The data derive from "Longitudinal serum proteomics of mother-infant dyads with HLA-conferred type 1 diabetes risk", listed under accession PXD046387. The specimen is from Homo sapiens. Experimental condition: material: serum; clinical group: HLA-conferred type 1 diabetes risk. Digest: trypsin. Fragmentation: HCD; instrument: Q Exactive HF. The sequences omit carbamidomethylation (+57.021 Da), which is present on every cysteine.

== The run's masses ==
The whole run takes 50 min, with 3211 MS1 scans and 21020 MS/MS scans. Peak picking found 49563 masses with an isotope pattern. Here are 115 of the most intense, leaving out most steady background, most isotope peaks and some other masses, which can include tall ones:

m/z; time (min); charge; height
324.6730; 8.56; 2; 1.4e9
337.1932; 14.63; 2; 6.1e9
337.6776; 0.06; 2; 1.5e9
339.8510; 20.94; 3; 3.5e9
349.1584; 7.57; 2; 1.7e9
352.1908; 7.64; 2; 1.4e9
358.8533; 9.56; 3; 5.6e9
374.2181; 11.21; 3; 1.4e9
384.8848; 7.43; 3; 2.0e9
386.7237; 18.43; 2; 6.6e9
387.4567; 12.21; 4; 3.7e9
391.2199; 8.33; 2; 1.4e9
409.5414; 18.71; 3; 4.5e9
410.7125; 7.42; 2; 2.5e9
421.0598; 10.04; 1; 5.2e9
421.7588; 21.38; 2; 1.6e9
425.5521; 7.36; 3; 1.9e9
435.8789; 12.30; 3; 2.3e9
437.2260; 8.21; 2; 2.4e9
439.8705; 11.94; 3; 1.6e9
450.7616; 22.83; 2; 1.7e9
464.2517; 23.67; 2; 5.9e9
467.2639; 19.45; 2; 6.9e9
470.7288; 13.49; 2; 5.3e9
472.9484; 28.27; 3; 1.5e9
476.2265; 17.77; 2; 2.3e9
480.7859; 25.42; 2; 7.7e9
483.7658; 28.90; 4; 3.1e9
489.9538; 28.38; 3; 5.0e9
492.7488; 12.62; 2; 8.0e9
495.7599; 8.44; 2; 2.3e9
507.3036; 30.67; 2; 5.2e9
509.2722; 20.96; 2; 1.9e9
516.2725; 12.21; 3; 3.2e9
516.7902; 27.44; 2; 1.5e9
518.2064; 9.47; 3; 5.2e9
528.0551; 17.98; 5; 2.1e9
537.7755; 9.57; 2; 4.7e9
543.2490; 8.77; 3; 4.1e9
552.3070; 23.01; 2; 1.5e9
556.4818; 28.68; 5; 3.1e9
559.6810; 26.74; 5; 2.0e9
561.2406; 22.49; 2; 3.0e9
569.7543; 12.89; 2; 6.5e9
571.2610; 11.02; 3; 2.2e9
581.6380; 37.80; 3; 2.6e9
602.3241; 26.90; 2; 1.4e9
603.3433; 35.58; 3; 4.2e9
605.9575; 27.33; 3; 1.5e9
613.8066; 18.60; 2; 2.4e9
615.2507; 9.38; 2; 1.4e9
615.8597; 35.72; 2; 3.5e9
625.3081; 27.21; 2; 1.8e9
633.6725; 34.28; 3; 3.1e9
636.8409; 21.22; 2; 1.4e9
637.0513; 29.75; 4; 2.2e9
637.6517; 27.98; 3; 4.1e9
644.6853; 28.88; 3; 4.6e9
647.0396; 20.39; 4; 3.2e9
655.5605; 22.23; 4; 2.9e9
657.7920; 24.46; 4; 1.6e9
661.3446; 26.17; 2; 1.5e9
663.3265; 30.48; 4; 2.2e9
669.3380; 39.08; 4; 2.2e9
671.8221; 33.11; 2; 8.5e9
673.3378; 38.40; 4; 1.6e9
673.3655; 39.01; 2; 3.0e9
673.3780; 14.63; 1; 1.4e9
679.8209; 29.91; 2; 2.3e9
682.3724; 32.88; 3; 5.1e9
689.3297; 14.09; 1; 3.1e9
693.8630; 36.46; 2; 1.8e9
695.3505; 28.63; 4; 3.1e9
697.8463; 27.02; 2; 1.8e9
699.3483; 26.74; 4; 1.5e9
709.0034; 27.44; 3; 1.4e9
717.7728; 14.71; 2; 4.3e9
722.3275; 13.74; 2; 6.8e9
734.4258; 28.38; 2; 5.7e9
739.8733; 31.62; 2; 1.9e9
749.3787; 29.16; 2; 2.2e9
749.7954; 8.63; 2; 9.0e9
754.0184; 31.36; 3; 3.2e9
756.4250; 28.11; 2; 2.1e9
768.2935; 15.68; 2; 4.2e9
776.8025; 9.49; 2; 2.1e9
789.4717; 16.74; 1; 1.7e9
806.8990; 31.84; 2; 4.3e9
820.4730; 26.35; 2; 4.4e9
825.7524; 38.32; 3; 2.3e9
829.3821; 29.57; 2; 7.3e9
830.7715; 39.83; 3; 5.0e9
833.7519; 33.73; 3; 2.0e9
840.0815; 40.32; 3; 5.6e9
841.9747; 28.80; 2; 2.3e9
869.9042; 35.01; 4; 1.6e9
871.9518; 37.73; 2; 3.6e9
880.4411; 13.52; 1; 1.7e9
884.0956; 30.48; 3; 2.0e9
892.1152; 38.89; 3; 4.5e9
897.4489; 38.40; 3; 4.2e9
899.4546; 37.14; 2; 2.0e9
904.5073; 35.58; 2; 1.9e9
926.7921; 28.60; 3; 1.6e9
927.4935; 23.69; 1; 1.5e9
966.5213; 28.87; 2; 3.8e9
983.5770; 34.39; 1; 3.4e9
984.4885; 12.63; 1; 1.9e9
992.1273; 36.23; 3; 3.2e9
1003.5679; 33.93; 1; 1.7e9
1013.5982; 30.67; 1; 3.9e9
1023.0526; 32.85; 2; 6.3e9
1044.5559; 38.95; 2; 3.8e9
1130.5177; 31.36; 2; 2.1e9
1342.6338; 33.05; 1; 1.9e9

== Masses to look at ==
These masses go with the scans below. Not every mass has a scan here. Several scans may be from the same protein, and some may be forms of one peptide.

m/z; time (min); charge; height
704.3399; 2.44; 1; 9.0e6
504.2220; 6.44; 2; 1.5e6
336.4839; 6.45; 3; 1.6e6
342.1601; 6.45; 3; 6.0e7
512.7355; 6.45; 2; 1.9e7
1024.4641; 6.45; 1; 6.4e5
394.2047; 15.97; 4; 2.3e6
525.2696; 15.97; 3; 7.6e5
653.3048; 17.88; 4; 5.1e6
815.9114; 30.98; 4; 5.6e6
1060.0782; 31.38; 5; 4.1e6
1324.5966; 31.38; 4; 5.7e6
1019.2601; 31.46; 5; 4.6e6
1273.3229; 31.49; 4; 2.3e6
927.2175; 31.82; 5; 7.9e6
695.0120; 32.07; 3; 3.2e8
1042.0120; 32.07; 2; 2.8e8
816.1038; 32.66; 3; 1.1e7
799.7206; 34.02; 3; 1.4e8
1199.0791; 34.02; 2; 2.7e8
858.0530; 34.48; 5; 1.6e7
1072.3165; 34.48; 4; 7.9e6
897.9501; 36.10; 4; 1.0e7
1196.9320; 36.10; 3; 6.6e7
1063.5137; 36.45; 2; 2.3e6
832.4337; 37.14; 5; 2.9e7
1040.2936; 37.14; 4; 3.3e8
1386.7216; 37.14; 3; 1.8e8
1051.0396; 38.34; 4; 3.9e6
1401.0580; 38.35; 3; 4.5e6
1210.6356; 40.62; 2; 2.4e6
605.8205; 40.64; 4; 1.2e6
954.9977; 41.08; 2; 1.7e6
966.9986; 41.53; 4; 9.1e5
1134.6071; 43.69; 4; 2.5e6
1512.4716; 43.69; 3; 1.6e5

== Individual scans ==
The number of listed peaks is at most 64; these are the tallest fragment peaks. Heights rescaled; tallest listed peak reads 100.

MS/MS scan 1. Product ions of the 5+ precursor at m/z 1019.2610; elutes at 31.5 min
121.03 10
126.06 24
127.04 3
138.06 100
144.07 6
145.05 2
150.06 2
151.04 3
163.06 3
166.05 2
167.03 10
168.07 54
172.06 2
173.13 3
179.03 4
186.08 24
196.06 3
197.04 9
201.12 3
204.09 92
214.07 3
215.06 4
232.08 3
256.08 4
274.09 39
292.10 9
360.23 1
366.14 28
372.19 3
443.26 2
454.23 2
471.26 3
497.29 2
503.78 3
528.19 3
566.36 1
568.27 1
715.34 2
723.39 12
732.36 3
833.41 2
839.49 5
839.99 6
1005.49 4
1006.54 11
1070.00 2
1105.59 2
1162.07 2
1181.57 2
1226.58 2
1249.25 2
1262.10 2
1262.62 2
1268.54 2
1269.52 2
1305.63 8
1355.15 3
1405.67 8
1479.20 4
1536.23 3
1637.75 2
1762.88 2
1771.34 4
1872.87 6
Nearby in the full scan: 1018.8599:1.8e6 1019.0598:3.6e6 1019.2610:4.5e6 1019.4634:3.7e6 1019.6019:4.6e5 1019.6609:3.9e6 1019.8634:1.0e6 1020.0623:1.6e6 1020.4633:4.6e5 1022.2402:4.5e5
Proposed peptide: SLGNVN(HexNAc3Hex4NeuAc1)FTVSAEALESQELCGTEVPSVPEHGRK at M+2
Probability: 90%
Runners-up: n/a
Source protein: Alpha-2-macroglobulin (A2M, P01023)
Matched peaks:
- HexNAc fragment oxonium, 138.06
- HexNAc fragment oxonium, 144.07
- HexNAc-2H2O oxonium, 168.07
- a2, 173.13
- HexNAc-H2O oxonium, 186.08
- b2, 201.12
- HexNAc oxonium, 204.09
- NeuAc-H2O oxonium, 274.09
- NeuAc oxonium, 292.10
- y3, 360.23
- HexHexNAc oxonium, 366.14
- b4, 372.19
- a5, 443.26
- b5-NH3, 454.23
- b5, 471.26
- y4, 497.29
- y9²⁺, 503.78
- Hex2HexNAc oxonium, 528.19
- b6-NH3, 568.27
- b7-NH3, 715.34
- y6, 723.39
- b7, 732.36
- b8, 833.41
- y18²⁺, 1005.49
- y9, 1006.54
- y19²⁺, 1070.00
- y10, 1105.59
- y21²⁺, 1162.07
- y22²⁺, 1226.58
- y23²⁺, 1262.10
- y24²⁺, 1305.63
- y25²⁺, 1355.15
- y26²⁺, 1405.67
- y27²⁺, 1479.20
- y28²⁺, 1536.23
- Y0²⁺, 1771.34
- Y1²⁺, 1872.87

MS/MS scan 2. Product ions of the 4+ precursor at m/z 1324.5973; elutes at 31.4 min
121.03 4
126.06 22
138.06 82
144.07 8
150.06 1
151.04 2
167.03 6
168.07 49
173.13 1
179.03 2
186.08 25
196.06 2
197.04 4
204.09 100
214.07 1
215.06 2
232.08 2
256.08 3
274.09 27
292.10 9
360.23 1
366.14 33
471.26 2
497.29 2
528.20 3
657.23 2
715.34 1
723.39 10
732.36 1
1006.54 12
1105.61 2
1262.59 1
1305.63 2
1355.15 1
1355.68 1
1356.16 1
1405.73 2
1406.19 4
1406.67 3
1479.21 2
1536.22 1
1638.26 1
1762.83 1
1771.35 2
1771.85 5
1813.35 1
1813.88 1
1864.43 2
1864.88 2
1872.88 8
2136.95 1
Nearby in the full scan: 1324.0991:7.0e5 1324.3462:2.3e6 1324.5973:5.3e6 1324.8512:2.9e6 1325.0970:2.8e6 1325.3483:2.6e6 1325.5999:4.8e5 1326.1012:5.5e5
Proposed peptide: unidentified

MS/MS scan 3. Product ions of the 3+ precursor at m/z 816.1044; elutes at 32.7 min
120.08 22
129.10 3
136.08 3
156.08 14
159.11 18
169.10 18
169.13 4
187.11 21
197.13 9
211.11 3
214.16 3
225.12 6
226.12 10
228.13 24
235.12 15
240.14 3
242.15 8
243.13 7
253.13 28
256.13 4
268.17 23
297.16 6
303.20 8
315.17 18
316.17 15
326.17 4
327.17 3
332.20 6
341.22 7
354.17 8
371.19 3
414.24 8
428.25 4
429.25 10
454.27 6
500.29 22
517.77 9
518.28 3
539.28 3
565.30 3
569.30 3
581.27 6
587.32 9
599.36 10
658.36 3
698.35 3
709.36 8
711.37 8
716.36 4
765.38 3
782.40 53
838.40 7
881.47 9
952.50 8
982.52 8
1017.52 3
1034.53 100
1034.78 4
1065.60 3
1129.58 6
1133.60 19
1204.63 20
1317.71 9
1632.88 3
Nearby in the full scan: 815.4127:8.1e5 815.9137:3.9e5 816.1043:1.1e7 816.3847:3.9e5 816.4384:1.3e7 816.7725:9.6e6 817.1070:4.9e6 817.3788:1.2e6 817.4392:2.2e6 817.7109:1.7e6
Proposed peptide: VSVQLEASPAFLAVPVEKEQAPH
Probability: 99%
Runners-up: n/a
Source protein: Alpha-2-macroglobulin (A2M, P01023)
Matched peaks:
- imm F, 120.08
- y1, 156.08
- a2, 159.11
- b2-H2O, 169.10
- VP-CO internal, 169.13
- b2, 187.11
- VP internal, 197.13
- QL-CO internal, 214.16
- LE-H2O internal, 225.12
- VQ internal, 228.13
- y2-H2O, 235.12
- QL internal, 242.15
- LE internal, 243.13
- y2, 253.13
- ASP internal, 256.13
- b3-H2O, 268.17
- QAP internal, 297.16
- SVQ internal, 315.17
- PAF internal, 316.17
- PVE internal, 326.17
- ASPA internal, 327.17
- AFL internal, 332.20
- VQL internal, 341.22
- QLE internal, 371.19
- b4, 414.24
- SVQL internal, 428.25
- PAFL internal, 429.25
- PVEK internal, 454.27
- PAFLA internal, 500.29
- y9²⁺, 517.77
- y5, 581.27
- PAFLAV internal, 599.36
- y6, 709.36
- PVEKEQ internal, 711.37
- y7, 838.40
- b10, 982.52
- y9, 1034.53
- b11, 1129.58
- y10, 1133.60
- y11, 1204.63
- y12, 1317.71
- y15, 1632.88

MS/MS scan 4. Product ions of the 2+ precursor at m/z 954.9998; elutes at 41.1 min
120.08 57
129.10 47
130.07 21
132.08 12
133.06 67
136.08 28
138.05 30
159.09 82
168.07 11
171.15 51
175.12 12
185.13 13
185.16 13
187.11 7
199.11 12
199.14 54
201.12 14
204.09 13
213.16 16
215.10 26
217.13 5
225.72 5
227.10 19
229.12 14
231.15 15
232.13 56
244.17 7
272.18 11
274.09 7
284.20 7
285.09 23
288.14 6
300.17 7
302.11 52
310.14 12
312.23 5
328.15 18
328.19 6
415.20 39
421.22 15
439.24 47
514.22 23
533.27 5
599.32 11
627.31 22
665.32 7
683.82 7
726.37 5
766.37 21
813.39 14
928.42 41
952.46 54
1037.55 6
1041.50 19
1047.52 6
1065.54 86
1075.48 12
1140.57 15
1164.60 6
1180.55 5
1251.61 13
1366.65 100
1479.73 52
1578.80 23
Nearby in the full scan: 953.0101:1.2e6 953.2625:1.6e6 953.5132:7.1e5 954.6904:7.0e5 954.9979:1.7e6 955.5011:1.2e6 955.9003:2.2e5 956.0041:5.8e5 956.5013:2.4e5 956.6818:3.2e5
Proposed peptide: KYFPETWIWDLVVVN
Probability: 99%
Runners-up: n/a
Source protein: Alpha-2-macroglobulin (A2M, P01023)
Matched peaks:
- imm F, 120.08
- y1, 133.06
- imm Y, 136.08
- imm W, 159.09
- VV-CO internal, 171.15
- LV-CO internal, 185.16
- PE-CO internal, 199.11
- VV internal, 199.14
- DL-CO internal, 201.12
- LV internal, 213.16
- y2-NH3, 215.10
- PE internal, 227.10
- DL internal, 229.12
- y2, 232.13
- WI-CO internal, 272.18
- TW internal, 288.14
- WI internal, 300.17
- WD internal, 302.11
- PET-H2O internal, 310.14
- LVV internal, 312.23
- PET internal, 328.15
- DLV internal, 328.19
- IWD internal, 415.20
- b3-H2O, 421.22
- b3, 439.24
- b8²⁺, 533.27
- PETWI internal, 627.31
- b5, 665.32
- b10²⁺, 683.82
- b6, 766.37
- PETWIW internal, 813.39
- b7, 952.46
- a8, 1037.55
- b8-H2O, 1047.52
- b8, 1065.54
- b9, 1251.61
- b10, 1366.65
- b11, 1479.73
- b12, 1578.80

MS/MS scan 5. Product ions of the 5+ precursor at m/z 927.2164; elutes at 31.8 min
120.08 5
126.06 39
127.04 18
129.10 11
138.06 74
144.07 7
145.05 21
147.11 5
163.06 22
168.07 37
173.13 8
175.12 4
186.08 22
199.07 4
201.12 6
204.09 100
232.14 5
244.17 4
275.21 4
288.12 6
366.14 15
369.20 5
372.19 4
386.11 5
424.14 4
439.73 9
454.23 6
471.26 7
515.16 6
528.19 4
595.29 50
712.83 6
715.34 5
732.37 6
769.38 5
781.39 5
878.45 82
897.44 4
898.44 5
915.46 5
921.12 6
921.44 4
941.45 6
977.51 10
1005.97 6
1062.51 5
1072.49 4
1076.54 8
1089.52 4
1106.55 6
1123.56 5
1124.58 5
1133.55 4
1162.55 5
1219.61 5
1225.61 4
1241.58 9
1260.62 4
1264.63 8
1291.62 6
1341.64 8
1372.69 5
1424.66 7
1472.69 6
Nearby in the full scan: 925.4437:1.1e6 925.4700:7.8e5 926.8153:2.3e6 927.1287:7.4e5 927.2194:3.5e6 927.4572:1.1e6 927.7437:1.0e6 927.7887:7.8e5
Proposed peptide: unidentified

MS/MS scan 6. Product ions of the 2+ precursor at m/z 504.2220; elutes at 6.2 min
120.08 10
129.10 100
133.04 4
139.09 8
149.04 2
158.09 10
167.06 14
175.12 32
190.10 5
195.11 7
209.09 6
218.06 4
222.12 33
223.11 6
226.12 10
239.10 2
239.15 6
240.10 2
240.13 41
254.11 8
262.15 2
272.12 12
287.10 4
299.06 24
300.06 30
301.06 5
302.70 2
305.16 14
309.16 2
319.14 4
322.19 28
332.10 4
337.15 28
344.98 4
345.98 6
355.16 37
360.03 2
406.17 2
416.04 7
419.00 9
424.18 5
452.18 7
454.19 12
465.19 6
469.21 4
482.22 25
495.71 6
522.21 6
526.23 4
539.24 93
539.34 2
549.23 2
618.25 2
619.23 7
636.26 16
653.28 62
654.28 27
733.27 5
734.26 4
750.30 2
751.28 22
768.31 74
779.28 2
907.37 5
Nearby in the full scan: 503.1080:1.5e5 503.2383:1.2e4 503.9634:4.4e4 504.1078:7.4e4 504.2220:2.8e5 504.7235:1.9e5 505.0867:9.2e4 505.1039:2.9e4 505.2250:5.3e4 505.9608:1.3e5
Proposed peptide: (pyro)-QKDNGCFR
Probability: 99%
Runners-up: n/a
Source protein: Alpha-2-macroglobulin (A2M, P01023) (or a close relative)
Matched peaks:
- imm F, 120.08
- imm C(cam), 133.04
- y1-NH3, 158.09
- y1, 175.12
- GC internal, 218.06
- b2-H2O, 222.12
- b2-NH3, 223.11
- b2, 240.13
- DNG internal, 287.10
- y2-NH3, 305.16
- y2, 322.19
- NGC internal, 332.10
- b3-H2O, 337.15
- b3, 355.16
- b4-NH3, 452.18
- y3-NH3, 465.19
- b4, 469.21
- y3, 482.22
- prec-NH3²⁺, 495.71
- y4-NH3, 522.21
- b5, 526.23
- y4, 539.24
- y5-NH3, 636.26
- y5, 653.28
- y6-H2O, 750.30
- y6-NH3, 751.28
- y6, 768.31

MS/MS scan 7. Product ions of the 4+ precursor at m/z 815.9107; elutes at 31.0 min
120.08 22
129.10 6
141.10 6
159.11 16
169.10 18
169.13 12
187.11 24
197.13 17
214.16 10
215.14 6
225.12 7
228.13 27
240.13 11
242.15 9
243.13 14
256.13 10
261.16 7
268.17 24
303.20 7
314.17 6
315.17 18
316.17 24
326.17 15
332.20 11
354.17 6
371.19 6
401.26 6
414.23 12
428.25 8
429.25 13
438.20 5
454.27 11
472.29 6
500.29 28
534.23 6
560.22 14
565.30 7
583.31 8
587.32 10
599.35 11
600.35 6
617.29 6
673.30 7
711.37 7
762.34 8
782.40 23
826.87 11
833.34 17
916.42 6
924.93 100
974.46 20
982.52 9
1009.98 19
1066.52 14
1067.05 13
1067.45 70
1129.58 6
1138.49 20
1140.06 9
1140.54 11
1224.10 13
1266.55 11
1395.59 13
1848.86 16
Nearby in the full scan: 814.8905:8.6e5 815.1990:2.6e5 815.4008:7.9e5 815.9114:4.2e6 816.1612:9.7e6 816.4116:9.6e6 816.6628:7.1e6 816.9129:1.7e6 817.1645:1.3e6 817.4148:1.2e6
Relative to scan 3, this peptide measures about 814.32 Da heavier. The peaks in common include scan 3's b2, b4, b10 and b11. Shifted by that mass, divided by the ion's charge: scan 3's y2 to 1067.45 (y9 here), y5 to 1395.59 (y12 here), y9 to 1848.86 (y16 here), y9²⁺ to 924.93 (y16²⁺ here).
Proposed peptide: VSVQLEASPAFLAVPVEKEQAPHCICAN(-nh3)GR
Probability: 70%
Runners-up: anything else - 30%
Source protein: Alpha-2-macroglobulin (A2M, P01023), if the peptide is right
Matched peaks:
- imm F, 120.08
- a2, 159.11
- b2-H2O, 169.10
- VP-CO internal, 169.13
- b2, 187.11
- VP internal, 197.13
- QL-CO internal, 214.16
- LE-CO internal, 215.14
- LE-H2O internal, 225.12
- VQ internal, 228.13
- QL internal, 242.15
- LE internal, 243.13
- ASP internal, 256.13
- FL internal, 261.16
- b3-H2O, 268.17
- LEA internal, 314.17
- SVQ internal, 315.17
- PAF internal, 316.17
- PVE internal, 326.17
- AFL internal, 332.20
- QLE internal, 371.19
- b4, 414.23
- SVQL internal, 428.25
- PAFL internal, 429.25
- PVEK internal, 454.27
- PAFLA internal, 500.29
- y9²⁺, 534.23
- y5, 560.22
- PVEKE internal, 583.31
- PAFLAV internal, 599.35
- y6, 673.30
- PVEKEQ internal, 711.37
- y13²⁺, 762.34
- y14²⁺, 826.87
- y7, 833.34
- y16-NH3²⁺, 916.42
- y16²⁺, 924.93
- y17²⁺, 974.46
- b10, 982.52
- y18²⁺, 1009.98
- y19²⁺, 1066.52
- y9, 1067.45
- b11, 1129.58
- y10, 1138.49
- y20²⁺, 1140.06
- y22²⁺, 1224.10
- y11, 1266.55
- y12, 1395.59
- y16, 1848.86

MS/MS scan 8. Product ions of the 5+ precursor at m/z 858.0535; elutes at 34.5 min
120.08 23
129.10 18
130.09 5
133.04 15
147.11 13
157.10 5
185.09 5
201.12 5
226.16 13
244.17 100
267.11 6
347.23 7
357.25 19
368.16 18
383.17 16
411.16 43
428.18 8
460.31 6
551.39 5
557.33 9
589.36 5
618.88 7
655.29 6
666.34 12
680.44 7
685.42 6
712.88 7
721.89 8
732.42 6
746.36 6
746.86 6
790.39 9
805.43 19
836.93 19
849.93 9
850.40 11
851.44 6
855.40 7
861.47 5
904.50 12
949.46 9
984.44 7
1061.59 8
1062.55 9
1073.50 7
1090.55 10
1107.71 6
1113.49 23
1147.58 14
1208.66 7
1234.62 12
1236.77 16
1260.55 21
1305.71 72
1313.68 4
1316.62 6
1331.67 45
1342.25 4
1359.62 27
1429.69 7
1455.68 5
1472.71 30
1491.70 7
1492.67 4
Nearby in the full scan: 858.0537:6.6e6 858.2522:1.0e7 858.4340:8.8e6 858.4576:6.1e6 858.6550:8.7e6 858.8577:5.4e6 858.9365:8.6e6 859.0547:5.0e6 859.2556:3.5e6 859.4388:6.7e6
Proposed peptide: KDTVIKPLLVEPEGLEKETTFNSLLCPSGGEVSEELSLK
Probability: 90%
Runners-up: n/a
Source protein: Alpha-2-macroglobulin (A2M, P01023)
Matched peaks:
- imm F, 120.08
- y1-H2O, 129.10
- y1-NH3, 130.09
- imm C(cam), 133.04
- y1, 147.11
- y3, 347.23
- PSGGE internal, 428.18
- y4, 460.31
- b5, 557.33
- y5, 589.36
- b11²⁺, 618.88
- y13²⁺, 666.34
- b6, 685.42
- y14²⁺, 746.36
- y14²⁺ iso1, 746.86
- y7, 805.43
- y8, 904.50
- y10, 1090.55
- b10, 1107.71
- y11, 1147.58
- y12, 1234.62
- y13, 1331.67
- y14, 1491.70

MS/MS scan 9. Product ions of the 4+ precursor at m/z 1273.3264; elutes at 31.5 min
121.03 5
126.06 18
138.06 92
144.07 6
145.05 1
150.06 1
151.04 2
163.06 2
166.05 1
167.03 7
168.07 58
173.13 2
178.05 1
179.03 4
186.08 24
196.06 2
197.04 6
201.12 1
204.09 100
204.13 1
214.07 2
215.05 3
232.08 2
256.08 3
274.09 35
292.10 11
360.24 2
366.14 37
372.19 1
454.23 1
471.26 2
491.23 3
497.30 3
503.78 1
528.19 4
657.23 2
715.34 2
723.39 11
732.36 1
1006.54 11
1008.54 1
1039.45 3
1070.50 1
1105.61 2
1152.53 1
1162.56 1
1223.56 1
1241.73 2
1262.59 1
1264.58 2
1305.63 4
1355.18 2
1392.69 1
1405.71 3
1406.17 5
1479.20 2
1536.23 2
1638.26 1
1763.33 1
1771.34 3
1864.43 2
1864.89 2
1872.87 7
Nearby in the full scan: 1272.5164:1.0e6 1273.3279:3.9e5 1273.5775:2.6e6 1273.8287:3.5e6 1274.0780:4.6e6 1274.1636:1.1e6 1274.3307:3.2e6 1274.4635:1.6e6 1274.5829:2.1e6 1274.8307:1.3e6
Proposed peptide: SLGNVN(HexNAc3Hex4NeuAc1)FTVSAEALESQELCGTEVPSVPEHGRK
Probability: 90%
Runners-up: n/a
Source protein: Alpha-2-macroglobulin (A2M, P01023)
Matched peaks:
- HexNAc fragment oxonium, 138.06
- HexNAc fragment oxonium, 144.07
- HexNAc-2H2O oxonium, 168.07
- a2, 173.13
- HexNAc-H2O oxonium, 186.08
- b2, 201.12
- HexNAc oxonium, 204.09
- NeuAc-H2O oxonium, 274.09
- NeuAc oxonium, 292.10
- y3, 360.24
- HexHexNAc oxonium, 366.14
- b4, 372.19
- b5-NH3, 454.23
- b5, 471.26
- y4, 497.30
- y9²⁺, 503.78
- Hex2HexNAc oxonium, 528.19
- HexHexNAcNeuAc oxonium, 657.23
- b7-NH3, 715.34
- y6, 723.39
- b7, 732.36
- y9, 1006.54
- y10, 1105.61
- y24²⁺, 1305.63
- y25²⁺, 1355.18
- y26²⁺, 1405.71
- y27²⁺, 1479.20
- y28²⁺, 1536.23
- Y0²⁺, 1771.34
- Y1²⁺, 1872.87

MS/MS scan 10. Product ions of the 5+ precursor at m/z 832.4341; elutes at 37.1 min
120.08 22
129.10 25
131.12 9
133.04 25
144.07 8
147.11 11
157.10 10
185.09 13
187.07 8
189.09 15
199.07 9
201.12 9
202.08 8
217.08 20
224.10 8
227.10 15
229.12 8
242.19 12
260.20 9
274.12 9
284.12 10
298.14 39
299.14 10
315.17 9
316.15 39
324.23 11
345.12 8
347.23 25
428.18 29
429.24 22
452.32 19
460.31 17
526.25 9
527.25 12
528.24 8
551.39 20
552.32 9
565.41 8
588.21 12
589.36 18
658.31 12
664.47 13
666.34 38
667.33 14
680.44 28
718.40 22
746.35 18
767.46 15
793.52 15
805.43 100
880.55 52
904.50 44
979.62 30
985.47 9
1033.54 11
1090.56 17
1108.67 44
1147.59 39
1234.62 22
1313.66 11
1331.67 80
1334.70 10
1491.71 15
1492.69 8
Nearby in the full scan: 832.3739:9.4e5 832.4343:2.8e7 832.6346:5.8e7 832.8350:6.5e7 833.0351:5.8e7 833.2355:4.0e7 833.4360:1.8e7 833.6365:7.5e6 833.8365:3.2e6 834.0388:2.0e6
Compared with scan 8, this peptide measures about 128.10 Da lighter. The peaks in common include scan 8's y8, y10, y11, y12, y13, y13²⁺, y14 and y14²⁺. Moved by the same mass: scan 8's b5 to 429.24 (b4 here), b10 to 979.62 (b9 here).
Proposed peptide: DTVIKPLLVEPEGLEKETTFNSLLCPSGGEVSEELSLK
Probability: 99%
Runners-up: n/a
Source protein: Alpha-2-macroglobulin (A2M, P01023)
Matched peaks:
- imm F, 120.08
- y1-H2O, 129.10
- imm C(cam), 133.04
- y1, 147.11
- PS-CO internal, 157.10
- PS internal, 185.09
- EG internal, 187.07
- a2, 189.09
- b2-H2O, 199.07
- TV internal, 201.12
- NS internal, 202.08
- b2, 217.08
- EP internal, 227.10
- VE internal, 229.12
- y2-H2O, 242.19
- y2, 260.20
- LC internal, 274.12
- PEG internal, 284.12
- b3-H2O, 298.14
- PSGG internal, 299.14
- NSL internal, 315.17
- b3, 316.15
- PLL internal, 324.23
- CPS internal, 345.12
- y3, 347.23
- PSGGE internal, 428.18
- b4, 429.24
- IKPL internal, 452.32
- y4, 460.31
- PEGLE internal, 526.25
- PSGGEV internal, 527.25
- y5, 589.36
- y13²⁺, 666.34
- y6, 718.40
- y14²⁺, 746.35
- b7, 767.46
- y7, 805.43
- b8, 880.55
- y8, 904.50
- b9, 979.62
- y9, 1033.54
- y10, 1090.56
- b10, 1108.67
- y11, 1147.59
- y12, 1234.62
- y13-H2O, 1313.66
- y13, 1331.67
- y14, 1491.71

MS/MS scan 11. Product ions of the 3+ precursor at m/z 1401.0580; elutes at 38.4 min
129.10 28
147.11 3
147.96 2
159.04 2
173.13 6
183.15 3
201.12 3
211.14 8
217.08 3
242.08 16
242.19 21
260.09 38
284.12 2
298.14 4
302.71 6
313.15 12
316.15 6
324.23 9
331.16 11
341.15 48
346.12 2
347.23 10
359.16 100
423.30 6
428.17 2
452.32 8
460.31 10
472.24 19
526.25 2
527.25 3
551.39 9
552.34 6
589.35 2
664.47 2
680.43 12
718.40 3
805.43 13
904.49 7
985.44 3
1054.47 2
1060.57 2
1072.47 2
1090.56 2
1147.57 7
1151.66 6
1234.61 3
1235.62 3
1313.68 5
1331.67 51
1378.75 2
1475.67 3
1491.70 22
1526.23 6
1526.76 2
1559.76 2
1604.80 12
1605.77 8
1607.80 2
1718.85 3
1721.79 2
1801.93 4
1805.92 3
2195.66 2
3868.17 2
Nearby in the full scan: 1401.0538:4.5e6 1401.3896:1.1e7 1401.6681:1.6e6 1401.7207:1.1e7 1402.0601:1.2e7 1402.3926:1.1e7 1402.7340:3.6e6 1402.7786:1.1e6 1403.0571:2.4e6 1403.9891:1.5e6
Proposed peptide: (carb)-DTVIKPLLVEPEGLEKETTFNSLLCPSGGEVSEELSLK
Probability: 40%
Runners-up: anything else - 60%
Source protein: Alpha-2-macroglobulin (A2M, P01023), if the peptide is right
Matched peaks:
- y1-H2O, 129.10
- y1, 147.11
- b1, 159.04
- TV-CO internal, 173.13
- PL-CO internal, 183.15
- TV internal, 201.12
- PL internal, 211.14
- SE internal, 217.08
- b2-H2O, 242.08
- y2-H2O, 242.19
- b2, 260.09
- PEG internal, 284.12
- EVS-H2O internal, 298.14
- EVS internal, 316.15
- PLL internal, 324.23
- a3, 331.16
- b3-H2O, 341.15
- SEE internal, 346.12
- y3, 347.23
- b3, 359.16
- PLLV internal, 423.30
- PSGGE internal, 428.17
- IKPL internal, 452.32
- y4, 460.31
- b4, 472.24
- PEGLE internal, 526.25
- PSGGEV internal, 527.25
- PLLVE internal, 552.34
- y5, 589.35
- y6, 718.40
- y7, 805.43
- y8, 904.49
- y10, 1090.56
- y11, 1147.57
- b10, 1151.66
- y12, 1234.61
- y13-H2O, 1313.68
- y13, 1331.67
- y14, 1491.70
- y15, 1604.80

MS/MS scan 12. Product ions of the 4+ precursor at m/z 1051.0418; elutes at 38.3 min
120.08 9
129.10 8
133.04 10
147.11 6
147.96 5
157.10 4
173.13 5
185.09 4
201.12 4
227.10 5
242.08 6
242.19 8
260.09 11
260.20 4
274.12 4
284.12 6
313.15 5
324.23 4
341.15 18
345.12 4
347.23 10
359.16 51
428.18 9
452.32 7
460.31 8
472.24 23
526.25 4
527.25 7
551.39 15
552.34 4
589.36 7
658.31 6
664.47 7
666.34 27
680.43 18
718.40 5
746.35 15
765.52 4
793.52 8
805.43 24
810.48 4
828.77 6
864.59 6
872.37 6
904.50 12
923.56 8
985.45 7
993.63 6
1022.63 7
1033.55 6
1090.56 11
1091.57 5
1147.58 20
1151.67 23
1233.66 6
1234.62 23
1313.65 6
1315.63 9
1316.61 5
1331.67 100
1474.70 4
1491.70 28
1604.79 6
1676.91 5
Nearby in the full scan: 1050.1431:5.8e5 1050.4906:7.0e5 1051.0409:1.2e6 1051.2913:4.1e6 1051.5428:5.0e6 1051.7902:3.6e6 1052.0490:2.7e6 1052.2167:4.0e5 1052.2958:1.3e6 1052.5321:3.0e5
Compared with scan 10, the neutral mass is about 43.00 Da heavier. The peaks in common include that scan's y9, y10, y11, y12, y13, y13²⁺, y14 and y14²⁺. Shifted by that mass: that scan's b2 to 260.09, b3 to 359.16, b4 to 472.24, b7 to 810.48, b8 to 923.56.
Proposed peptide: (carb)-DTVIKPLLVEPEGLEKETTFNSLLCPSGGEVSEELSLK
Probability: 85%
Runners-up: anything else - 15%
Source protein: Alpha-2-macroglobulin (A2M, P01023)
Matched peaks:
- imm F, 120.08
- y1-H2O, 129.10
- imm C(cam), 133.04
- y1, 147.11
- PS-CO internal, 157.10
- TV-CO internal, 173.13
- PS internal, 185.09
- TV internal, 201.12
- EP internal, 227.10
- b2-H2O, 242.08
- y2-H2O, 242.19
- b2, 260.09
- y2, 260.20
- LC internal, 274.12
- PEG internal, 284.12
- PLL internal, 324.23
- b3-H2O, 341.15
- CPS internal, 345.12
- y3, 347.23
- b3, 359.16
- PSGGE internal, 428.18
- IKPL internal, 452.32
- y4, 460.31
- b4, 472.24
- PEGLE internal, 526.25
- PSGGEV internal, 527.25
- PLLVE internal, 552.34
- y5, 589.36
- y13²⁺, 666.34
- y6, 718.40
- y14²⁺, 746.35
- y7, 805.43
- b7, 810.48
- b22³⁺, 828.77
- y8, 904.50
- b8, 923.56
- b9, 1022.63
- y9, 1033.55
- y10, 1090.56
- y11, 1147.58
- b10, 1151.67
- y12, 1234.62
- y13-H2O, 1313.65
- y13, 1331.67
- y14, 1491.70
- y15, 1604.79
- b15, 1676.91

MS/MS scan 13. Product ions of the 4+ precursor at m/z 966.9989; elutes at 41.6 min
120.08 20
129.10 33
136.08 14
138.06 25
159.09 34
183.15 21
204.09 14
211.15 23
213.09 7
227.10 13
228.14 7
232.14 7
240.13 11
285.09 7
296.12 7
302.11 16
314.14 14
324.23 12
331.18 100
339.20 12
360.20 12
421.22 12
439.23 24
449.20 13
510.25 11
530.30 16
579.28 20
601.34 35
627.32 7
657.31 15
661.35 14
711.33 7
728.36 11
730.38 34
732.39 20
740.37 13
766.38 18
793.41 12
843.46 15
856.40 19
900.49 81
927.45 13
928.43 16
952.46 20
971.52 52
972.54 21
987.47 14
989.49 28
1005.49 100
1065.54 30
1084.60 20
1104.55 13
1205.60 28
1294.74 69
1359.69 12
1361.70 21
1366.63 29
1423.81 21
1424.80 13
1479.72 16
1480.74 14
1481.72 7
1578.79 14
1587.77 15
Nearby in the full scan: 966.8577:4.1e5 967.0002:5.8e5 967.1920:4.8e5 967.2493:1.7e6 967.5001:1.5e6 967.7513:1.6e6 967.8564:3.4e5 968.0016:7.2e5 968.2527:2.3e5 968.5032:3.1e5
Proposed peptide: KYFPETWIWDLVVVNSAGVAEVGVTVPDTITEW(ox)K
Probability: 40%
Runners-up: anything else - 60%
Source protein: Alpha-2-macroglobulin (A2M, P01023), if the peptide is right
Matched peaks:
- imm F, 120.08
- y1-H2O, 129.10
- imm Y, 136.08
- imm W, 159.09
- y2-H2O, 331.18
- b3-H2O, 421.22
- b3, 439.23
- y4, 579.28
- PDTITE internal, 657.31
- b11²⁺, 740.37
- b6, 766.38
- y6, 793.41
- b7, 952.46
- y8-H2O, 987.47
- b16²⁺, 989.49
- y8, 1005.49
- b8, 1065.54
- y9, 1104.55
- y10, 1205.60
- y12, 1361.70
- b10, 1366.63
- b11, 1479.72
- b12, 1578.79

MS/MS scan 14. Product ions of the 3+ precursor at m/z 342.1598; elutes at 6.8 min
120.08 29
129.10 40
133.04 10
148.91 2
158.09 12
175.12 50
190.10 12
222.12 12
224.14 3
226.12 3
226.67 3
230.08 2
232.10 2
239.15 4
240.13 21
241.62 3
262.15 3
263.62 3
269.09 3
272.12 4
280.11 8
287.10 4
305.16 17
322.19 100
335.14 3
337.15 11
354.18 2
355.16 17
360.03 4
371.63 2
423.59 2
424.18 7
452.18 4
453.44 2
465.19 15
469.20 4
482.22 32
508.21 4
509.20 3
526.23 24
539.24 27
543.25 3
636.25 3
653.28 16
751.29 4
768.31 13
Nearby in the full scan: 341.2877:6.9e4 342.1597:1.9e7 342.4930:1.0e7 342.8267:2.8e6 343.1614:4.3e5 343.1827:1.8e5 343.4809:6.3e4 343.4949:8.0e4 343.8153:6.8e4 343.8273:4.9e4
Compared with scan 6, the neutral mass is about 17.03 Da heavier. The peaks in common include that scan's y1, y2, y3, y4, y5 and y6. Moved by the same mass: scan 6's b5 to 543.25.
Proposed peptide: QKDNGCFR
Probability: 99%
Runners-up: n/a
Source protein: Alpha-2-macroglobulin (A2M, P01023) (or a close relative)
Matched peaks:
- imm F, 120.08
- imm C(cam), 133.04
- y1-NH3, 158.09
- y1, 175.12
- DN internal, 230.08
- b2-H2O, 239.15
- b2-NH3, 240.13
- y3²⁺, 241.62
- b5-NH3²⁺, 263.62
- DNG internal, 287.10
- y2-NH3, 305.16
- y2, 322.19
- b3-H2O, 354.18
- b3-NH3, 355.16
- y3-NH3, 465.19
- b4-NH3, 469.20
- y3, 482.22
- b5-NH3, 526.23
- y4, 539.24
- b5, 543.25
- y5-NH3, 636.25
- y5, 653.28
- y6-NH3, 751.29
- y6, 768.31

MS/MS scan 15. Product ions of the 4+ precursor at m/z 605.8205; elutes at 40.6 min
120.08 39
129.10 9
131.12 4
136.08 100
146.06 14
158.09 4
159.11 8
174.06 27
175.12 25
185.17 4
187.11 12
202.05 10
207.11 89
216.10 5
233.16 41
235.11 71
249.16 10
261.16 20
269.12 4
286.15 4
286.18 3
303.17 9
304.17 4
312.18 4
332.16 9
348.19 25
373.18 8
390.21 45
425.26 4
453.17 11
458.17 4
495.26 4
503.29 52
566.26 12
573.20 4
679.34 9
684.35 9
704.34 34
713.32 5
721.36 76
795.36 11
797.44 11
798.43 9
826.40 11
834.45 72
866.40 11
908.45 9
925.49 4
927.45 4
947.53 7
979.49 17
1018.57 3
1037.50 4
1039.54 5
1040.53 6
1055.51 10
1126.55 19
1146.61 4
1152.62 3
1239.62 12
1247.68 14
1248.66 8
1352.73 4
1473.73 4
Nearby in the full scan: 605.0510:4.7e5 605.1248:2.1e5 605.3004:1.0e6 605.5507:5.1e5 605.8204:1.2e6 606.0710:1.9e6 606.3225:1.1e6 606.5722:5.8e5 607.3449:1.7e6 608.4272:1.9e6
Proposed peptide: AYIFIDEAHITQALIW(diox)LSQR
Probability: 90%
Runners-up: n/a
Source protein: Alpha-2-macroglobulin (A2M, P01023)
Matched peaks:
- imm F, 120.08
- imm Y, 136.08
- y1-NH3, 158.09
- y1, 175.12
- a2, 207.11
- SQ internal, 216.10
- IF-CO internal, 233.16
- b2, 235.11
- IF internal, 261.16
- y2-NH3, 286.15
- y2, 303.17
- IW(diox)-CO internal, 304.17
- IW(diox) internal, 332.16
- b3, 348.19
- y3-NH3, 373.18
- y3, 390.21
- DEAH internal, 453.17
- b4, 495.26
- y4, 503.29
- y5-NH3, 704.34
- y5, 721.36
- y6, 834.45
- y7, 947.53
- y8, 1018.57
- y10, 1247.68
- b13, 1473.73

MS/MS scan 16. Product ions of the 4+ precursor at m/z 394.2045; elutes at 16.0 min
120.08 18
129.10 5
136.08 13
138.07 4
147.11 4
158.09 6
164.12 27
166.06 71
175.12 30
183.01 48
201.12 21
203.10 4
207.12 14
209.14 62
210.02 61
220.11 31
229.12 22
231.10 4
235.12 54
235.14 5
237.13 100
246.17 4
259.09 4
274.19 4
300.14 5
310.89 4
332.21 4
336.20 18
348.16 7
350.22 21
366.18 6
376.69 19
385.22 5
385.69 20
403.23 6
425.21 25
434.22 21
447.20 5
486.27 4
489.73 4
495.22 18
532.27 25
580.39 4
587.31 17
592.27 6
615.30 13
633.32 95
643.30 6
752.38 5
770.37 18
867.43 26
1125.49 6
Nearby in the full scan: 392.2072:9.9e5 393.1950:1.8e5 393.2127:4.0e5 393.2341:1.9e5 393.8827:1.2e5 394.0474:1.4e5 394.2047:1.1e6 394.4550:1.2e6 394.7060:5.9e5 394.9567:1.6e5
Proposed peptide: LVHVEEPHTET(fo)VR
Probability: 90%
Runners-up: n/a
Source protein: Alpha-2-macroglobulin (A2M, P01023)
Matched peaks:
- y1-NH3, 158.09
- y1, 175.12
- y2, 274.19
- b3-H2O, 332.21
- VHV internal, 336.20
- HVE-H2O internal, 348.16
- b3, 350.22
- HVE internal, 366.18
- y6-H2O²⁺, 376.69
- y3-H2O, 385.22
- y6²⁺, 385.69
- y3, 403.23
- y7-H2O²⁺, 425.21
- y7²⁺, 434.22
- y8-H2O²⁺, 489.73
- HVEE internal, 495.22
- y4, 532.27
- y5-H2O, 615.30
- y5, 633.32
- y6-H2O, 752.38
- y6, 770.37
- y7, 867.43

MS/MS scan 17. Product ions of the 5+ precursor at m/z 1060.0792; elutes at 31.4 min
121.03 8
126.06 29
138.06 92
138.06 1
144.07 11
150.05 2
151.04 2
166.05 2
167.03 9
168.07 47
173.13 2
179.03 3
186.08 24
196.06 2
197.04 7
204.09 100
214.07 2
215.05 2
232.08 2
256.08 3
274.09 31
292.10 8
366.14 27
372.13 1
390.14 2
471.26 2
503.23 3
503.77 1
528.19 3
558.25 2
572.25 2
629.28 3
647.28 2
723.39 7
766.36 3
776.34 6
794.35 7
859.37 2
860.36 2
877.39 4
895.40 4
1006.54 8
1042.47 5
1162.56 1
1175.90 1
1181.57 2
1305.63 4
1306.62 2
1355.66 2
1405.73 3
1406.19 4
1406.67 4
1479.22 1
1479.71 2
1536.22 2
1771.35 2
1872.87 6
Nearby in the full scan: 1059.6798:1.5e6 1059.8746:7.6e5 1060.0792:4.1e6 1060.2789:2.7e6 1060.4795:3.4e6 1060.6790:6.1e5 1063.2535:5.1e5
Proposed peptide: none found

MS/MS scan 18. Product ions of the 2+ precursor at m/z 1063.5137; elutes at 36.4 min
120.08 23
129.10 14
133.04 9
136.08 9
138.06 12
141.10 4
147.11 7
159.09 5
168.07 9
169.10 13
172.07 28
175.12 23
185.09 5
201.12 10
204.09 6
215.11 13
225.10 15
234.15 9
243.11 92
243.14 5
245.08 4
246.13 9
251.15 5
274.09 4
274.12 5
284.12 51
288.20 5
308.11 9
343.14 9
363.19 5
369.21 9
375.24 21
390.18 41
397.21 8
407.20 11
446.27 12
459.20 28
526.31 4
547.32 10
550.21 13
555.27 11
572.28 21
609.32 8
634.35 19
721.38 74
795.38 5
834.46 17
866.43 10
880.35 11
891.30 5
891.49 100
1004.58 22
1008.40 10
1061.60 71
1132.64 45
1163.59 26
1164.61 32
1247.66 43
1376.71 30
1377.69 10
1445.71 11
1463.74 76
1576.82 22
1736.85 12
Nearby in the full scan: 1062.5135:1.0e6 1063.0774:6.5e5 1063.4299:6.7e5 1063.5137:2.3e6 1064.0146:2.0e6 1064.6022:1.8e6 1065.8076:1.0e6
Proposed peptide: (carb)-AGAFCLSEDAGLGISSTASLR
Probability: 85%
Runners-up: anything else - 15%
Source protein: Alpha-2-macroglobulin (A2M, P01023) (or a close relative)
Matched peaks:
- imm F, 120.08
- imm C(cam), 133.04
- b2, 172.07
- y1, 175.12
- LS internal, 201.12
- a3, 215.11
- b3-H2O, 225.10
- b3, 243.11
- ED internal, 245.08
- CL-CO internal, 246.13
- CL internal, 274.12
- y2, 288.20
- FC internal, 308.11
- y3, 375.24
- b4, 390.18
- y4, 446.27
- y5, 547.32
- b5, 550.21
- y6, 634.35
- y7, 721.38
- y8, 834.46
- y9, 891.49
- y10, 1004.58
- y11, 1061.60
- y12, 1132.64
- y13, 1247.66
- y14, 1376.71
- y15, 1463.74
- y16, 1576.82
- y17, 1736.85

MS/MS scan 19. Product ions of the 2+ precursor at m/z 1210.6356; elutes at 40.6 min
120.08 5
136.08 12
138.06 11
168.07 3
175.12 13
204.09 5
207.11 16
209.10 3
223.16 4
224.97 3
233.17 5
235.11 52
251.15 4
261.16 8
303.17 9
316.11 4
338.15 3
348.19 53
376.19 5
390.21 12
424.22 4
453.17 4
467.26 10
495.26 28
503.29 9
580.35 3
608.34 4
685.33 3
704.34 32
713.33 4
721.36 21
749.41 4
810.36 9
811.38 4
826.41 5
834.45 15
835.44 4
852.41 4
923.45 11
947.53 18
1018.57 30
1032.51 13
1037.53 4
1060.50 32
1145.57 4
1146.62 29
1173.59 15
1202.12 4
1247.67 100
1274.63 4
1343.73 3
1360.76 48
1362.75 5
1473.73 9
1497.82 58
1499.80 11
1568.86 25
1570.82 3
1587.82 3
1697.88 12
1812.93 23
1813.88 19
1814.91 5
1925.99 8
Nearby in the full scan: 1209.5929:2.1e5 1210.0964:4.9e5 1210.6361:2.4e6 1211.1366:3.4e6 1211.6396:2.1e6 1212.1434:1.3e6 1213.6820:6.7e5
The same neutral mass as scan 15, at another charge and at about the same time. The peaks in common include scan 15's y2, y3, y4, y5, y6, y7, y8 and y10.
Proposed peptide: AYIFIDEAHITQALIW(diox)LSQR
Probability: 90%
Runners-up: n/a
Source protein: Alpha-2-macroglobulin (A2M, P01023)
Matched peaks:
- imm F, 120.08
- imm Y, 136.08
- y1, 175.12
- a2, 207.11
- AH internal, 209.10
- HI-CO internal, 223.16
- b2, 235.11
- HI internal, 251.15
- y2, 303.17
- DEA internal, 316.11
- EAH internal, 338.15
- b3, 348.19
- FID internal, 376.19
- y3, 390.21
- YIF internal, 424.22
- DEAH internal, 453.17
- a4, 467.26
- b4, 495.26
- y4, 503.29
- a5, 580.35
- b5, 608.34
- y5-NH3, 704.34
- y5, 721.36
- y12²⁺, 749.41
- y6, 834.45
- b7, 852.41
- b8, 923.45
- y7, 947.53
- y8, 1018.57
- a9, 1032.51
- b9, 1060.50
- y9, 1146.62
- b10, 1173.59
- prec-NH3²⁺, 1202.12
- y10, 1247.67
- b11, 1274.63
- y11-NH3, 1343.73
- y11, 1360.76
- b13, 1473.73
- y12, 1497.82
- y13, 1568.86
- y14, 1697.88
- y15, 1812.93
- y16, 1925.99

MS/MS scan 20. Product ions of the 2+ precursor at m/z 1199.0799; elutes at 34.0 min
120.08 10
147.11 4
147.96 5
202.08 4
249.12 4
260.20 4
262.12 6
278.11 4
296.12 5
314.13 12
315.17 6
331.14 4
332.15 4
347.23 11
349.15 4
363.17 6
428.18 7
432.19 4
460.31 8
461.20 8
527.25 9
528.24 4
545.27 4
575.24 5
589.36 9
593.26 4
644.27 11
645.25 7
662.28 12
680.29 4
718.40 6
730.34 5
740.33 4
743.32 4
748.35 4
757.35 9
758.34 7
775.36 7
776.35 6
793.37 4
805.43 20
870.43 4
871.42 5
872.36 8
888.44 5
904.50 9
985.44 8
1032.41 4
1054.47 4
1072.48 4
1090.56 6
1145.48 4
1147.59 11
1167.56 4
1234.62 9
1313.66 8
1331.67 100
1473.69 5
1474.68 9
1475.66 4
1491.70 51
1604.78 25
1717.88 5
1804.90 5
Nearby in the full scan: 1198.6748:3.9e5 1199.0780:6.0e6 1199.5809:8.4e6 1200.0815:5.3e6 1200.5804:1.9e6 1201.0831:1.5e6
Compared with scan 10, this peptide measures about 1760.99 Da lighter. The peaks in common include scan 10's y6, y7, y8, y10, y11, y12, y13 and y14.
Proposed peptide: ETTFNSLLCPSGGEVSEELSLK
Probability: 99%
Runners-up: n/a
Source protein: Alpha-2-macroglobulin (A2M, P01023)
Matched peaks:
- imm F, 120.08
- y1, 147.11
- NS internal, 202.08
- TF internal, 249.12
- y2, 260.20
- FN internal, 262.12
- b3-H2O, 314.13
- NSL internal, 315.17
- FNS-H2O internal, 331.14
- b3, 332.15
- y3, 347.23
- FNS internal, 349.15
- TFN internal, 363.17
- PSGGE internal, 428.18
- y4, 460.31
- b4-H2O, 461.20
- PSGGEV internal, 527.25
- b5-H2O, 575.24
- y5, 589.36
- b5, 593.26
- b6-H2O, 662.28
- b6, 680.29
- y6, 718.40
- b7-H2O, 775.36
- b7-NH3, 776.35
- b7, 793.37
- y7, 805.43
- b8-H2O, 888.44
- y8, 904.50
- y10, 1090.56
- y11, 1147.59
- y12, 1234.62
- y13-H2O, 1313.66
- y13, 1331.67
- y14-H2O, 1473.69
- y14-NH3, 1474.68
- b14-H2O, 1475.66
- y14, 1491.70
- y15, 1604.78
- y16, 1717.88
- y17, 1804.90

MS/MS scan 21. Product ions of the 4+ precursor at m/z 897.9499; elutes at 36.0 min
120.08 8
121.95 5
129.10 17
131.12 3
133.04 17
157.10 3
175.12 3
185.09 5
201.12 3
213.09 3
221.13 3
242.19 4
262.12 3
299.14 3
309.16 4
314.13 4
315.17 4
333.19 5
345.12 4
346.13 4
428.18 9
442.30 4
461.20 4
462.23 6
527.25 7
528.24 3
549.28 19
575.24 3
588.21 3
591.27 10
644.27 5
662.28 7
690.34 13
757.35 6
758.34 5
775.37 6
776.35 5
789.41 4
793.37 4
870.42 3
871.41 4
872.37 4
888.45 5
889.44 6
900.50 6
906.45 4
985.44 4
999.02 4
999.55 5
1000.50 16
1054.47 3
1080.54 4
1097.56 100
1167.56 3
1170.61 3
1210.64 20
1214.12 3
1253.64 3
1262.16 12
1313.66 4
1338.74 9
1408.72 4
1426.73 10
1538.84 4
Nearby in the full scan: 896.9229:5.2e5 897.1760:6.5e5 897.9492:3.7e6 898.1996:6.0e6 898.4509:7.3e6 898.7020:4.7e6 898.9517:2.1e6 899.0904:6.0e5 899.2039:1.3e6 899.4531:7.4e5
Against scan 20, the neutral mass is about 1191.63 Da heavier. Shared peaks include that scan's b7. Moved by the same mass: scan 20's y1 to 1338.74 (y12 here), y3 to 1538.84 (y14 here).
Proposed peptide: ETTFNSLLCPSGGEVSEELSLKLPPNVVEESAR
Probability: 90%
Runners-up: n/a
Source protein: Alpha-2-macroglobulin (A2M, P01023)
Matched peaks:
- imm F, 120.08
- imm C(cam), 133.04
- PS-CO internal, 157.10
- y1, 175.12
- PS internal, 185.09
- SL internal, 201.12
- b2-H2O, 213.09
- LK internal, 242.19
- FN internal, 262.12
- PSGG internal, 299.14
- PPN internal, 309.16
- b3-H2O, 314.13
- NSL internal, 315.17
- y3, 333.19
- CPS internal, 345.12
- SEE internal, 346.13
- PSGGE internal, 428.18
- LSLK internal, 442.30
- b4-H2O, 461.20
- y4, 462.23
- PSGGEV internal, 527.25
- y10²⁺, 549.28
- b5-H2O, 575.24
- y5, 591.27
- b6-H2O, 662.28
- y6, 690.34
- b7-H2O, 775.37
- b7-NH3, 776.35
- y7, 789.41
- b7, 793.37
- b8-H2O, 888.45
- b8-NH3, 889.44
- b8, 906.45
- y18²⁺, 999.02
- y9, 1000.50
- y10-NH3, 1080.54
- y10, 1097.56
- y11, 1210.64
- y24-NH3²⁺, 1253.64
- y24²⁺, 1262.16
- y12, 1338.74
- y14, 1538.84

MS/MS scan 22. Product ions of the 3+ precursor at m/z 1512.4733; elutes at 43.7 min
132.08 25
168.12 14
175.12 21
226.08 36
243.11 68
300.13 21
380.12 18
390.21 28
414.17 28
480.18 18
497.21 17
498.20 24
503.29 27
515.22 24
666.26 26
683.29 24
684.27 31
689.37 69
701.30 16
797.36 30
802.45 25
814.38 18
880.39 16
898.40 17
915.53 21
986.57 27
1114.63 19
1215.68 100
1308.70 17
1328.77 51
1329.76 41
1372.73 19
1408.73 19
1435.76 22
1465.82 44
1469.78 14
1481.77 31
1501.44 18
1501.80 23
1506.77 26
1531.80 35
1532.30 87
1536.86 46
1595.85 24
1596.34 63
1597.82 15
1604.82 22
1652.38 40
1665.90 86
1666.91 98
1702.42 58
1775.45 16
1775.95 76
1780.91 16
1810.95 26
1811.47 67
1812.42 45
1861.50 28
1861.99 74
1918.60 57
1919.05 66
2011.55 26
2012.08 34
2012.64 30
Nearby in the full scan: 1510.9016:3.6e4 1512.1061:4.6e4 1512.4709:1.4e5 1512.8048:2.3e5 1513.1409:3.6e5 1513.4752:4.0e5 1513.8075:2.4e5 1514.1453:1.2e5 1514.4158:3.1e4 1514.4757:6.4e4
Relative to scan 19, the neutral mass is about 2115.14 Da heavier. Recurring here: scan 19's y1, y3 and y4.
Proposed peptide: NQGNTWLTAFVLKTFAQARAYIFIDEAHITQALIWLSQR
Probability: 99%
Runners-up: n/a
Source protein: Alpha-2-macroglobulin (A2M, P01023)
Matched peaks:
- y1, 175.12
- b2-NH3, 226.08
- b2, 243.11
- b3, 300.13
- y3, 390.21
- b4, 414.17
- b5-H2O, 497.21
- b5-NH3, 498.20
- y4, 503.29
- b5, 515.22
- b6-H2O, 683.29
- b6-NH3, 684.27
- y5, 689.37
- b6, 701.30
- b7-NH3, 797.36
- y6, 802.45
- b7, 814.38
- b8-NH3, 898.40
- y7, 915.53
- y8, 986.57
- y9, 1114.63
- y10, 1215.68
- y11, 1328.77
- b25²⁺, 1435.76
- y12, 1465.82
- prec-NH3³⁺, 1506.77
- y26²⁺, 1531.80
- y26²⁺ iso1, 1532.30
- y13, 1536.86
- y27²⁺, 1595.85
- y27²⁺ iso1, 1596.34
- y28²⁺, 1652.38
- y14, 1665.90
- y14 iso1, 1666.91
- b31²⁺, 1775.45
- y15, 1780.91
- b32²⁺, 1810.95
- b32²⁺ iso1, 1811.47
- y32²⁺, 1861.50
- y32²⁺ iso1, 1861.99

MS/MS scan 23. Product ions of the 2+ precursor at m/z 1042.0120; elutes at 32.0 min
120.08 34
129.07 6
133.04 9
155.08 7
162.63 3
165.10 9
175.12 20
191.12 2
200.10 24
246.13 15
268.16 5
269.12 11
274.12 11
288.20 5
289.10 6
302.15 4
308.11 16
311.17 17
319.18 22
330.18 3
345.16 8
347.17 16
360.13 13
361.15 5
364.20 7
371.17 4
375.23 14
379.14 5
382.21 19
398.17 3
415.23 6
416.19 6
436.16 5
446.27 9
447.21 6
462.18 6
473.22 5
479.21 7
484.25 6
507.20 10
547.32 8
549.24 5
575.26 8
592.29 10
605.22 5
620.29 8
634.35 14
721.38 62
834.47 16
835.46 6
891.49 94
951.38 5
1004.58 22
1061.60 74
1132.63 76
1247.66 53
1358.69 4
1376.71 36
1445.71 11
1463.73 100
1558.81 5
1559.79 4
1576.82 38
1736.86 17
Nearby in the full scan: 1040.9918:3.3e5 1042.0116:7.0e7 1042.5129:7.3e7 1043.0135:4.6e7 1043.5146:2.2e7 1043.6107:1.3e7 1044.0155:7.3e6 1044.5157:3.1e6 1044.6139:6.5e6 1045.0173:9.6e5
Against scan 18, the neutral mass is about 43.00 Da lighter. The peaks in common include that scan's y10, y11, y12, y13, y14, y15, y16 and y17. Moved by the same mass: that scan's b2 to 129.07, b3 to 200.10, b4 to 347.17, b5 to 507.20.
Proposed peptide: AGAFCLSEDAGLGISSTASLR
Probability: 99%
Runners-up: n/a
Source protein: Alpha-2-macroglobulin (A2M, P01023) (or a close relative)
Matched peaks:
- imm F, 120.08
- b2, 129.07
- imm C(cam), 133.04
- y1, 175.12
- b3, 200.10
- CL-CO internal, 246.13
- CL internal, 274.12
- y2, 288.20
- FC internal, 308.11
- a4, 319.18
- b4, 347.17
- y3, 375.23
- AFC internal, 379.14
- GAFC internal, 436.16
- y4, 446.27
- a5, 479.21
- b5, 507.20
- y5, 547.32
- a6, 592.29
- b6, 620.29
- y6, 634.35
- y7, 721.38
- y8, 834.47
- y9, 891.49
- b9, 951.38
- y10, 1004.58
- y11, 1061.60
- y12, 1132.63
- y13, 1247.66
- y14-H2O, 1358.69
- y14, 1376.71
- y15-H2O, 1445.71
- y15, 1463.73
- y16-H2O, 1558.81
- y16-NH3, 1559.79
- y16, 1576.82
- y17, 1736.86

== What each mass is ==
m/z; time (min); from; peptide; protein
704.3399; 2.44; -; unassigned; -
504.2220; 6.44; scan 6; (pyro)-QKDNGCFR; A2M (or a close relative)
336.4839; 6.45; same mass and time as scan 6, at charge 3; (pyro)-QKDNGCFR; A2M (or a close relative)
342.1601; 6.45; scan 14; QKDNGCFR; A2M (or a close relative)
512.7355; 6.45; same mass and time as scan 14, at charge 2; QKDNGCFR; A2M (or a close relative)
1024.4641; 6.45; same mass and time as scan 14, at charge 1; QKDNGCFR; A2M (or a close relative)
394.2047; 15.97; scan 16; LVHVEEPHTET(fo)VR; A2M
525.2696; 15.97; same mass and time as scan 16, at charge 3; LVHVEEPHTET(fo)VR; A2M
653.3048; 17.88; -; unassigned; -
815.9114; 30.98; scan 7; VSVQLEASPAFLAVPVEKEQAPHCICAN(-nh3)GR (uncertain); A2M, if the peptide is right
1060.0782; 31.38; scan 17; unassigned; -
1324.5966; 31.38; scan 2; unassigned; -
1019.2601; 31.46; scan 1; SLGNVN(HexNAc3Hex4NeuAc1)FTVSAEALESQELCGTEVPSVPEHGRK at M+2; A2M
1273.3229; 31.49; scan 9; SLGNVN(HexNAc3Hex4NeuAc1)FTVSAEALESQELCGTEVPSVPEHGRK; A2M
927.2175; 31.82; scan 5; unassigned; -
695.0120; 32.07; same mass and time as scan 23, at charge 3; AGAFCLSEDAGLGISSTASLR; A2M (or a close relative)
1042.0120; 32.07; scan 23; AGAFCLSEDAGLGISSTASLR; A2M (or a close relative)
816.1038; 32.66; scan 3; VSVQLEASPAFLAVPVEKEQAPH; A2M
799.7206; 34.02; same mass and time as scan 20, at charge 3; ETTFNSLLCPSGGEVSEELSLK; A2M
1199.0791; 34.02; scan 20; ETTFNSLLCPSGGEVSEELSLK; A2M
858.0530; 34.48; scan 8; KDTVIKPLLVEPEGLEKETTFNSLLCPSGGEVSEELSLK; A2M
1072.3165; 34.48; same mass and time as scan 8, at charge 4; KDTVIKPLLVEPEGLEKETTFNSLLCPSGGEVSEELSLK; A2M
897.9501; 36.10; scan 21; ETTFNSLLCPSGGEVSEELSLKLPPNVVEESAR; A2M
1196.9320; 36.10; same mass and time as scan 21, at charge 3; ETTFNSLLCPSGGEVSEELSLKLPPNVVEESAR; A2M
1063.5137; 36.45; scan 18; (carb)-AGAFCLSEDAGLGISSTASLR; A2M (or a close relative)
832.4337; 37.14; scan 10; DTVIKPLLVEPEGLEKETTFNSLLCPSGGEVSEELSLK; A2M
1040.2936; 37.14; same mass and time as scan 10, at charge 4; DTVIKPLLVEPEGLEKETTFNSLLCPSGGEVSEELSLK; A2M
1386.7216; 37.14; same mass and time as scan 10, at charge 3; DTVIKPLLVEPEGLEKETTFNSLLCPSGGEVSEELSLK; A2M
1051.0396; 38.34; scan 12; (carb)-DTVIKPLLVEPEGLEKETTFNSLLCPSGGEVSEELSLK; A2M
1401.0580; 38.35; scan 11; (carb)-DTVIKPLLVEPEGLEKETTFNSLLCPSGGEVSEELSLK (only a guess); A2M, if the peptide is right
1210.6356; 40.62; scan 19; AYIFIDEAHITQALIW(diox)LSQR; A2M
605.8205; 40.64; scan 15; AYIFIDEAHITQALIW(diox)LSQR; A2M
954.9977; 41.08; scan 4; KYFPETWIWDLVVVN; A2M
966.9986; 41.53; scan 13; KYFPETWIWDLVVVNSAGVAEVGVTVPDTITEW(ox)K (only a guess); A2M, if the peptide is right
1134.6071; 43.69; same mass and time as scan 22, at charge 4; NQGNTWLTAFVLKTFAQARAYIFIDEAHITQALIWLSQR; A2M
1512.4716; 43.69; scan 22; NQGNTWLTAFVLKTFAQARAYIFIDEAHITQALIWLSQR; A2M

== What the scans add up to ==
- Scans 1, 3, 4, 6, 8, 9, 10, 12, 14, 15, 16, 18, 19, 20, 21, 22 and 23: 12 peptides of Alpha-2-macroglobulin (A2M, P01023). These scans cover residues 720-747, 767-787, 824-846, 864-945 and 1035-1081 of its 1474 residues. 2 of the peptides could also come from a close relative. Scans 7, 11 and 13 may belong here too.